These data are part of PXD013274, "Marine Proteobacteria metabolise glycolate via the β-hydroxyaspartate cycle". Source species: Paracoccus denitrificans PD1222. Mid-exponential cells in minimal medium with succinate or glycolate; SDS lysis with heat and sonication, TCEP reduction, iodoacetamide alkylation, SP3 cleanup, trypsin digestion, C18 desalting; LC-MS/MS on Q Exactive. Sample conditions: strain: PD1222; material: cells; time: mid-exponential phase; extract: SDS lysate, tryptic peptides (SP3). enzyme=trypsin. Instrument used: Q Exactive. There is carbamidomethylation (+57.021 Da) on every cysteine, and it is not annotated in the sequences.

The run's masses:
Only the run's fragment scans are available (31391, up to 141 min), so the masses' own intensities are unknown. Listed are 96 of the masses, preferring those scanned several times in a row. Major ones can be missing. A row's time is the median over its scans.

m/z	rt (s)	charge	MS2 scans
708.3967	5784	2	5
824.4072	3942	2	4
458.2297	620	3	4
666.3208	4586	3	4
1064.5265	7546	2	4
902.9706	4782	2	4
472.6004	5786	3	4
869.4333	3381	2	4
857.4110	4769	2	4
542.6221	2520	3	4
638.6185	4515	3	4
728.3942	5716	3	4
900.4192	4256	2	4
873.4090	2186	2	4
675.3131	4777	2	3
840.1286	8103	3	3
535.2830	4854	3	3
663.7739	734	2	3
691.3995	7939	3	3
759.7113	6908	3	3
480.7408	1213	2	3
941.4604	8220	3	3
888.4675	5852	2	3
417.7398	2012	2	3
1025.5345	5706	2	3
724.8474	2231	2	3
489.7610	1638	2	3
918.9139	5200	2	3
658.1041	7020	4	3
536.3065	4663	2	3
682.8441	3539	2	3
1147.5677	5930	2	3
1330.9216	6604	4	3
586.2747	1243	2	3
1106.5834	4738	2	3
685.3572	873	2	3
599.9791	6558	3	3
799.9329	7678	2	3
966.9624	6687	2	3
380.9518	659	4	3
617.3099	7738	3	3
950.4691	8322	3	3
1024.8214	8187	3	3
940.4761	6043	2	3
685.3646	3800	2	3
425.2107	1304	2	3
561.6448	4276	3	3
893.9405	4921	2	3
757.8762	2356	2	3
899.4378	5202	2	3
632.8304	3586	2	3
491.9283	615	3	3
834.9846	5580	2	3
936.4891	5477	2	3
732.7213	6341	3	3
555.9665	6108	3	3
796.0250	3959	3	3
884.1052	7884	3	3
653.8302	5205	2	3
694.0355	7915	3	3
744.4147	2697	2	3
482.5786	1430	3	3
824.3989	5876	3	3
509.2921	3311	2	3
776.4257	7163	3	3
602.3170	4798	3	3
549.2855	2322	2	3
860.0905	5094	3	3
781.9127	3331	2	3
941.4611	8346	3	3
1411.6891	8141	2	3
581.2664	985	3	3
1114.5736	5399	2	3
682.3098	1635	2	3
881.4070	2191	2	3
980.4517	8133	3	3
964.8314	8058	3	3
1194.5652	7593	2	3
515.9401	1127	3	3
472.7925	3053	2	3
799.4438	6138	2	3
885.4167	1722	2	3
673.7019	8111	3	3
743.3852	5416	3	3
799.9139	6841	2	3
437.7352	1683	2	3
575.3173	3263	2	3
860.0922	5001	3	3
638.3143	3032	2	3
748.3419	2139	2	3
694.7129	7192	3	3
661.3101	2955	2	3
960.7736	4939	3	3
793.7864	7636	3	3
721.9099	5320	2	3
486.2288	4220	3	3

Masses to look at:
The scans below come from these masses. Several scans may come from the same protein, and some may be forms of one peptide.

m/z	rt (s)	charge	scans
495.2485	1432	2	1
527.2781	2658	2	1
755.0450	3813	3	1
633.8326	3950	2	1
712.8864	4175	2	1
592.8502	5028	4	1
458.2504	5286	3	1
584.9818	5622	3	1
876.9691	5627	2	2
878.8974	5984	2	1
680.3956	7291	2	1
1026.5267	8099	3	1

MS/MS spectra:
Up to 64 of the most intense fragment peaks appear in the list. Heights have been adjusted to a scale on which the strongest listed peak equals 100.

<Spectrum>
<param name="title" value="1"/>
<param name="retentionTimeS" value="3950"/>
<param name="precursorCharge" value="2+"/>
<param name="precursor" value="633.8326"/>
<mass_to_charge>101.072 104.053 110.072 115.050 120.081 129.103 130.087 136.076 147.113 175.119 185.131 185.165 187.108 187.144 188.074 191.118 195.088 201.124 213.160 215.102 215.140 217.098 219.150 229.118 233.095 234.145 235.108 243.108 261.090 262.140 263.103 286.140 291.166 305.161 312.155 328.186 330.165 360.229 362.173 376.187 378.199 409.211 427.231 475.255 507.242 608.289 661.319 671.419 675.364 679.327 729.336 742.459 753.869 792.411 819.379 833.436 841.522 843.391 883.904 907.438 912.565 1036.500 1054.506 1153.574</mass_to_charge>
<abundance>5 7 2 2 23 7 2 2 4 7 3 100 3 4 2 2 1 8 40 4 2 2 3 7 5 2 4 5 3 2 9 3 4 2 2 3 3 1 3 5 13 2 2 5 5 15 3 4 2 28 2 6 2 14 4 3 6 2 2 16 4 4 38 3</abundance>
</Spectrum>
Leading candidate: LVFDIATESGSK
Conf.: firm, 99%
Identified fragments: 147.113 (y1); 234.145 (y2); 291.166 (y3); 378.199 (y4); 507.242 (y5); 608.289 (y6); 679.327 (y7); 792.411 (y8); 907.438 (y9); 1054.506 (y10); 1153.574 (y11); 213.160 (b2); 360.229 (b3); 475.255 (b4); 129.103 (y1-18); 130.087 (y1-17); 661.319 (y7-18); 1036.500 (y10-18); 185.165 (a2); 201.124 (DI-28 internal); 229.118 (DI internal); 235.108 (FD-28 internal); 263.103 (FD internal); 362.173 (VFD internal); 376.187 (FDI internal); 120.081 (imm. F)

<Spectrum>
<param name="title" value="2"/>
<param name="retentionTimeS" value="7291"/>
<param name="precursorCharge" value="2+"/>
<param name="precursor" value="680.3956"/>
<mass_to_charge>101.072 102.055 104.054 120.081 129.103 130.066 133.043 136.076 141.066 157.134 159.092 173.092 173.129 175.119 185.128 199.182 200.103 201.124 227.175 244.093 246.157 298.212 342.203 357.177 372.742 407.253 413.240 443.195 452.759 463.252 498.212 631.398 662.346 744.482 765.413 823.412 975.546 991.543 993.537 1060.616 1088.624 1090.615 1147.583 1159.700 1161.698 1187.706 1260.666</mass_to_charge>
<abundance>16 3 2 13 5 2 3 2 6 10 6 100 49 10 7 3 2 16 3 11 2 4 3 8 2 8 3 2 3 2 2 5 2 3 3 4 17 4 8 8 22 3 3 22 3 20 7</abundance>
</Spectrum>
Leading candidate: RLFTLICALVPG
Conf.: firm, 99%
Identified fragments: 173.092 (y2); 1090.615 (y10); 631.398 (b5); 744.482 (b6); 372.742 (b6(2+)); 452.759 (b7(2+)); 975.546 (b8); 1088.624 (b9); 1187.706 (b10); 1159.700 (a10); 157.134 (AL-28 internal); 185.128 (AL internal); 199.182 (LI-28 internal); 227.175 (LI internal); 120.081 (imm. F); 133.043 (imm. C(cam))

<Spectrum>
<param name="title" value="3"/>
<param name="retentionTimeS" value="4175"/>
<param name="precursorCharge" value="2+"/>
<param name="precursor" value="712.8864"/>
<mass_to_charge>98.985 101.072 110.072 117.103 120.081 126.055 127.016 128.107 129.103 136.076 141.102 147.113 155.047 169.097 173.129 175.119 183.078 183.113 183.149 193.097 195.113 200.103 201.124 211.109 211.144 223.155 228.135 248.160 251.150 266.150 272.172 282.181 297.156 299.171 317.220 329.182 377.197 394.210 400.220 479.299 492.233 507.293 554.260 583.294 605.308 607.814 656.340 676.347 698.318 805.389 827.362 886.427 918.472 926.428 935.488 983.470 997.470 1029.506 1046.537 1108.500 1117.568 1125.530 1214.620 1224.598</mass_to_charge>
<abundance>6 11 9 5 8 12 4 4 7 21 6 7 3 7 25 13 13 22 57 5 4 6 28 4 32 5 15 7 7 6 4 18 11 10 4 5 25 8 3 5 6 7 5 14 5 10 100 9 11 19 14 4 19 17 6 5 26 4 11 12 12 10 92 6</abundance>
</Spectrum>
Leading candidate: LPPAQIEAIDMAR
Conf.: good, 90%
Identified fragments: 175.119 (y1); 377.197 (y3); 605.308 (y5); 676.347 (y6); 805.389 (y7); 918.472 (y8); 1046.537 (y9); 1117.568 (y10); 1214.620 (y11); 607.814 (y11(2+)); 656.340 (y12(2+)); 211.144 (b2); 507.293 (b5); 1029.506 (y9-17); 183.149 (a2); 479.299 (a5); 141.102 (PA-28 internal); 169.097 (PA internal); 195.113 (PP internal); 200.103 (AQ internal); 266.150 (PPA internal); 297.156 (PAQ internal); 394.210 (PPAQ internal); 101.072 (imm. Q)
Probable co-eluting peptide: VTVQAVEDGFMTK (2+), giving 147.113 (y1); 201.124 (b2); 248.160 (y2); 583.294 (y5); 698.318 (y6); 827.362 (y7); 926.428 (y8); 997.470 (y9); 1125.530 (y10); 1224.598 (y11)

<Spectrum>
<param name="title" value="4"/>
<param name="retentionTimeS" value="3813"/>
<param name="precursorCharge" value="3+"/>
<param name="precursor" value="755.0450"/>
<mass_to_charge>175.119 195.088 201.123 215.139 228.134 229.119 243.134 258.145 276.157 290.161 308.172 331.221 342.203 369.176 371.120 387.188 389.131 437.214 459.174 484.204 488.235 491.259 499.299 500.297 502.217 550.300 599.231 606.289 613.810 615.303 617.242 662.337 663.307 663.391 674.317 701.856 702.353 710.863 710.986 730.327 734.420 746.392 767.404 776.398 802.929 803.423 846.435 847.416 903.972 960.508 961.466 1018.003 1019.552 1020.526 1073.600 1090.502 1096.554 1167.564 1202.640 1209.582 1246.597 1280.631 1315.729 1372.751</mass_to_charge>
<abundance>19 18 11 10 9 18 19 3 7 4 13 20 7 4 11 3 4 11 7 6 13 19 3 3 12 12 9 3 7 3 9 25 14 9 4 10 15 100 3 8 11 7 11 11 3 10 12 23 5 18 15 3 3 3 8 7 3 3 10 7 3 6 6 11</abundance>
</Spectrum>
Leading candidate: IDIDDSALPPPSPEIEQDRR
Conf.: firm, 99%
Identified fragments: 175.119 (y1); 331.221 (y2); 613.810 (y10(2+)); 662.337 (y11(2+)); 710.863 (y12(2+)); 767.404 (y13(2+)); 802.929 (y14(2+)); 846.435 (y15(2+)); 961.466 (y17(2+)); 1018.003 (y18(2+)); 229.119 (b2); 342.203 (b3); 730.327 (b7); 1209.582 (y10-17); 701.856 (y12-18(2+)); 702.353 (y12-17(2+)); 201.123 (a2); 215.139 (EI-28 internal); 243.134 (EI internal); 387.188 (DSAL internal); 389.131 (DDSA internal); 459.174 (DIDD internal)

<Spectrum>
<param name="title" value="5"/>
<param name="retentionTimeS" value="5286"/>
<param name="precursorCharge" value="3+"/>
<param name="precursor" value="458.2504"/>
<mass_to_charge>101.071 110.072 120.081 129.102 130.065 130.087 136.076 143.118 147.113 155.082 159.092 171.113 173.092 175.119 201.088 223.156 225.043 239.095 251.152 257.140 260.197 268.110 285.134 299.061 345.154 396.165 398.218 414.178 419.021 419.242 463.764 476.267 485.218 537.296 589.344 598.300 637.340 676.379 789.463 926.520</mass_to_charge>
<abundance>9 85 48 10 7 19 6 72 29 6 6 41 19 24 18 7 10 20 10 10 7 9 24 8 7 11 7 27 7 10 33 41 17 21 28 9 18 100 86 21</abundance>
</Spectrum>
Leading candidate: VAEFHLSLGPFR
Conf.: firm, 99%
Identified fragments: 175.119 (y1); 419.242 (y3); 476.267 (y4); 589.344 (y5); 676.379 (y6); 789.463 (y7); 926.520 (y8); 463.764 (y8(2+)); 537.296 (y9(2+)); 637.340 (y11(2+)); 171.113 (b2); 143.118 (a2); 155.082 (GP internal); 173.092 (AE-28 internal); 201.088 (AE internal); 223.156 (HL-28 internal); 251.152 (HL internal); 257.140 (FH-28 internal); 285.134 (FH internal); 396.165 (EFH-18 internal); 398.218 (FHL internal); 414.178 (EFH internal); 485.218 (AEFH internal); 110.072 (imm. H); 120.081 (imm. F)

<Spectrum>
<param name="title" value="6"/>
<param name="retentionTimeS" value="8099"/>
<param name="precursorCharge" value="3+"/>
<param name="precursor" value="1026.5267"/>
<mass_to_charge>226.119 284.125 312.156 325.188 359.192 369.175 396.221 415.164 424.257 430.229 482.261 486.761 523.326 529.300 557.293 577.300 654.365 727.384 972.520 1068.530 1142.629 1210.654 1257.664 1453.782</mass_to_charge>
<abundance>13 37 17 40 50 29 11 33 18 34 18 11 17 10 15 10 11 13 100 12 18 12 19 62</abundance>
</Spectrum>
Leading candidate: GEVTGLPLNVVMPEGMPVDGLPQVAFAPDK
Conf.: good, 90%
Identified fragments: 359.192 (y3); 430.229 (y4); 577.300 (y5); 972.520 (y9); 486.761 (y9(2+)); 1142.629 (y11); 1257.664 (y12); 1453.782 (y14); 727.384 (y14(2+)); 557.293 (b6); 1210.654 (b12); 369.175 (b4-18); 529.300 (a6); 226.119 (PQ internal); 284.125 (PEG internal); 312.156 (PVD internal); 325.188 (PLN internal); 415.164 (MPEG internal); 424.257 (PLNV internal); 482.261 (PVDGL internal); 523.326 (PLNVV internal); 654.365 (PLNVVM internal)

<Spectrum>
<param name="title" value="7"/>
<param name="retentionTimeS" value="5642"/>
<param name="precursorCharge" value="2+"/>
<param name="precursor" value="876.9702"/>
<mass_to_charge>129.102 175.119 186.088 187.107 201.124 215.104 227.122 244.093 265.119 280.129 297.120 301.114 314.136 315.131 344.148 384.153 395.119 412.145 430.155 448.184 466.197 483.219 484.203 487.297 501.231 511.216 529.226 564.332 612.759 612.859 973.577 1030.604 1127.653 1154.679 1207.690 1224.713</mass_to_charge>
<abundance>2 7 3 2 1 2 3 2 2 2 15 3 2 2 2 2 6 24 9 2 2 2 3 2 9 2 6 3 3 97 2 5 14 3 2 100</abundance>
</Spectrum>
Leading candidate: EGQDVPPGPYALALAVR
Conf.: good, 90%
Identified fragments: 175.119 (y1); 973.577 (y9); 487.297 (y9(2+)); 1030.604 (y10); 1127.653 (y11); 564.332 (y11(2+)); 1224.713 (y12); 612.859 (y12(2+)); 315.131 (b3); 430.155 (b4); 529.226 (b5); 1207.690 (y12-17); 297.120 (b3-18); 412.145 (b4-18); 511.216 (b5-18); 501.231 (a5); 186.088 (GQ internal); 187.107 (DV-28 internal); 215.104 (DV internal); 244.093 (QD internal); 301.114 (GQD internal)

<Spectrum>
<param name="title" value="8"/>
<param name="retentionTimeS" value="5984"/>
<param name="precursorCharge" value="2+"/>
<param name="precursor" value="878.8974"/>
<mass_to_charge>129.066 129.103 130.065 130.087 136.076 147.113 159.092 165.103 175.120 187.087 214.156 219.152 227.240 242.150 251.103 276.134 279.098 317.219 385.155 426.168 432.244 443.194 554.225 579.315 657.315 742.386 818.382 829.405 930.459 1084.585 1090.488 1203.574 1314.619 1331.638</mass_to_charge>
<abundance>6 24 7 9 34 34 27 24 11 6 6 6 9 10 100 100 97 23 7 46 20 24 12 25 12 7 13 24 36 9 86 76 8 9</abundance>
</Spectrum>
Leading candidate: DYFQICTSYFDAVK
Conf.: firm, 99%
Identified fragments: 147.113 (y1); 317.219 (y3); 432.244 (y4); 579.315 (y5); 742.386 (y6); 829.405 (y7); 930.459 (y8); 1090.488 (y9); 1203.574 (y10); 1331.638 (y11); 279.098 (b2); 426.168 (b3); 554.225 (b4); 129.103 (y1-18); 130.087 (y1-17); 1314.619 (y11-17); 657.315 (y11-18(2+)); 251.103 (a2); 214.156 (QI-28 internal); 242.150 (QI internal); 276.134 (FQ internal); 136.076 (imm. Y)

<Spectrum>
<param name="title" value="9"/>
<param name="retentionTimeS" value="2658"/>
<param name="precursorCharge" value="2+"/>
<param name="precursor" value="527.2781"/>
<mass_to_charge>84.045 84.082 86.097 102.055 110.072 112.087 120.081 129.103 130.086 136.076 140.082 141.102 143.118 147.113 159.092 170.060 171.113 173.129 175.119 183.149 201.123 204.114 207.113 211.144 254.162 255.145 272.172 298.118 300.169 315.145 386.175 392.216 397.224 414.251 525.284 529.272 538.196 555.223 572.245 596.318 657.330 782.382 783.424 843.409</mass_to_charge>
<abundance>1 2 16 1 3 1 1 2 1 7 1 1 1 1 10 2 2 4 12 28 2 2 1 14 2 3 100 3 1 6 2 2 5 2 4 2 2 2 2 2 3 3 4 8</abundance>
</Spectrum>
Leading candidate: PIWQAADPR
Conf.: good, 85%
Identified fragments: 175.119 (y1); 272.172 (y2); 529.272 (y5); 657.330 (y6); 843.409 (y7); 211.144 (b2); 397.224 (b3); 525.284 (b4); 596.318 (b5); 782.382 (b7); 254.162 (y2-18); 255.145 (y2-17); 183.149 (a2); 300.169 (IW internal); 315.145 (WQ internal); 84.045 (imm. Q-17); 86.097 (imm. L/I); 112.087 (imm. R-17); 159.092 (imm. W)

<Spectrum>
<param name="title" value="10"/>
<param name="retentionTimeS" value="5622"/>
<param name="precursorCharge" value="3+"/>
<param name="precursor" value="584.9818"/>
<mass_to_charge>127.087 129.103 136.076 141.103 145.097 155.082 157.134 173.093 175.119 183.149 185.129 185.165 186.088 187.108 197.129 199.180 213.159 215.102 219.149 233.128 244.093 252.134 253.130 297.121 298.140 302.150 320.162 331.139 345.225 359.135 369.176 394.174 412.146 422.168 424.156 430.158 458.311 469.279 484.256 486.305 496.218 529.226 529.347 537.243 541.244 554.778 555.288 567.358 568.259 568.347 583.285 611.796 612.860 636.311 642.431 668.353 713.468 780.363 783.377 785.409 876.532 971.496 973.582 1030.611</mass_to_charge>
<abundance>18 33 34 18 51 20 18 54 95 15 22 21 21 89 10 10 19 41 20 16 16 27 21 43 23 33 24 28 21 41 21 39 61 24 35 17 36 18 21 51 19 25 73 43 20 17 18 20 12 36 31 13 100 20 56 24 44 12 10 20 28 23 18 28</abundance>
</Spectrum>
Same neutral mass as scan 7, in a different charge state and at about the same time. The peaks in common include scan 7's b4, b5, y1, y9, y10 and y12(2+).
Leading candidate: EGQDVPPGPYALALAVR
Conf.: firm, 99%
Identified fragments: 175.119 (y1); 345.225 (y3); 458.311 (y4); 529.347 (y5); 642.431 (y6); 713.468 (y7); 876.532 (y8); 973.582 (y9); 1030.611 (y10); 612.860 (y12(2+)); 430.158 (b4); 529.226 (b5); 297.121 (b3-18); 412.146 (b4-18); 252.134 (PPG internal); 583.285 (PPGPYA internal); 136.076 (imm. Y)

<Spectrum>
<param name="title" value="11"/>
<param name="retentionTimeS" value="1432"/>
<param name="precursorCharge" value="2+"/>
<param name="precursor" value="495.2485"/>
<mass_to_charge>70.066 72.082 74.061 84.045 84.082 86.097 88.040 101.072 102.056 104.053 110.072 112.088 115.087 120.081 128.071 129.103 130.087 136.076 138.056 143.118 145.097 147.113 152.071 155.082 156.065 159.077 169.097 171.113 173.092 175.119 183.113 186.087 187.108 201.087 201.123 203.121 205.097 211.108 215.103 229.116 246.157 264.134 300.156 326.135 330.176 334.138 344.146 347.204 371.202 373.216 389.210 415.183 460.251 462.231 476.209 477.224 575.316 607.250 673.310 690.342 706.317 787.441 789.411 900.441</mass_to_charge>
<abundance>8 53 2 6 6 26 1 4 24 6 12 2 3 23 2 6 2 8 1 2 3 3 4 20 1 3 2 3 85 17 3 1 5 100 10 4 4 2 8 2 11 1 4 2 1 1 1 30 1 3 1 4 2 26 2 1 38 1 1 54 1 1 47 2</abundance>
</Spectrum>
Leading candidate: AEVDIDTAR
Conf.: firm, 99%
Identified fragments: 175.119 (y1); 246.157 (y2); 347.204 (y3); 462.231 (y4); 575.316 (y5); 690.342 (y6); 789.411 (y7); 201.087 (b2); 300.156 (b3); 415.183 (b4); 330.176 (y3-17); 673.310 (y6-17); 900.441 (y8-18); 173.092 (a2); 187.108 (VD-28 internal); 215.103 (VD internal); 326.135 (EVD-18 internal); 344.146 (EVD internal); 72.082 (imm. V); 74.061 (imm. T); 84.045 (imm. E-18); 86.097 (imm. L/I); 88.040 (imm. D); 102.056 (imm. E); 112.088 (imm. R-17)

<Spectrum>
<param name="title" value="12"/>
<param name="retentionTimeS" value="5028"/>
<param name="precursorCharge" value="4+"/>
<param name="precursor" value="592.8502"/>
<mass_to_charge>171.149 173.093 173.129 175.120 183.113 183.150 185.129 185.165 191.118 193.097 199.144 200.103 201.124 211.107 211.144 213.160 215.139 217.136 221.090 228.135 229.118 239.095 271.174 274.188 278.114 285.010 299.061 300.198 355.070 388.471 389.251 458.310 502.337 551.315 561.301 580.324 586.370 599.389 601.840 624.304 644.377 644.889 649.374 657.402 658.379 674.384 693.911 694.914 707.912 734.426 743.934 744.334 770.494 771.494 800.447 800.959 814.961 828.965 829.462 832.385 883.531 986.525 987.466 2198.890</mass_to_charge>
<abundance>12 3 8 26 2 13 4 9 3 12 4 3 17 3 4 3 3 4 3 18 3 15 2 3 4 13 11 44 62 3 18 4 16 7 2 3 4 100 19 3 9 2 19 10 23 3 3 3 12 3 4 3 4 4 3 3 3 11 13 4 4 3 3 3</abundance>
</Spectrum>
Leading candidate: VQIGIRPEHATLVAGGGLPLTIR
Conf.: firm, 99%
Identified fragments: 175.120 (y1); 389.251 (y3); 502.337 (y4); 599.389 (y5); 300.198 (y5(2+)); 883.531 (y9); 228.135 (b2); 551.315 (b10(2+)); 601.840 (b11(2+)); 658.379 (b12(2+)); 707.912 (b13(2+)); 800.447 (b16(2+)); 828.965 (b17(2+)); 271.174 (y2-17); 211.107 (b2-17); 649.374 (b12-18(2+)); 734.426 (b14-18(2+)); 173.093 (AT internal); 183.150 (LP-28 internal); 185.165 (LV-28 internal); 211.144 (LP internal); 213.160 (LV internal); 215.139 (TL internal); 829.462 (b17(2+) iso1)

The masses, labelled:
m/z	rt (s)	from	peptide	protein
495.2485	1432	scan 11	AEVDIDTAR	Pden_1958
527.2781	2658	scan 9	PIWQAADPR	-
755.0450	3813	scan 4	IDIDDSALPPPSPEIEQDRR	Pden_1958
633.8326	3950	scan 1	LVFDIATESGSK	Pden_1958
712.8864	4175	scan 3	LPPAQIEAIDMAR	Pden_1958
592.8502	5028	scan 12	VQIGIRPEHATLVAGGGLPLTIR	Carbohydrate ABC transporter ATP-binding protein, CUT1 family (A1BAB1)
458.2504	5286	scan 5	VAEFHLSLGPFR	Pden_1958
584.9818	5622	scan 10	EGQDVPPGPYALALAVR	Pden_1958
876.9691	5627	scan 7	EGQDVPPGPYALALAVR	Pden_1958
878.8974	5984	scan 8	DYFQICTSYFDAVK	Pden_1958
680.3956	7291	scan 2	RLFTLICALVPG	Pden_1958
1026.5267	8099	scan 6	GEVTGLPLNVVMPEGMPVDGLPQVAFAPDK	Carbohydrate ABC transporter ATP-binding protein, CUT1 family (A1BAB1)

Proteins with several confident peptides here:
- Scans 1, 2, 3, 4, 5, 7, 8, 10 and 11: 8 peptides of UPF0262 protein Pden_1958 (Pden_1958, A1B3F6). These scans cover residues 11-30, 48-64, 68-91, 96-109, 111-123 and 142-162 of its 162 residues.
- Scans 6 and 12: 2 peptides of Carbohydrate ABC transporter ATP-binding protein, CUT1 family (Pden_4391, A1BAB1). These scans cover residues 285-307 and 320-349 of its 367 residues.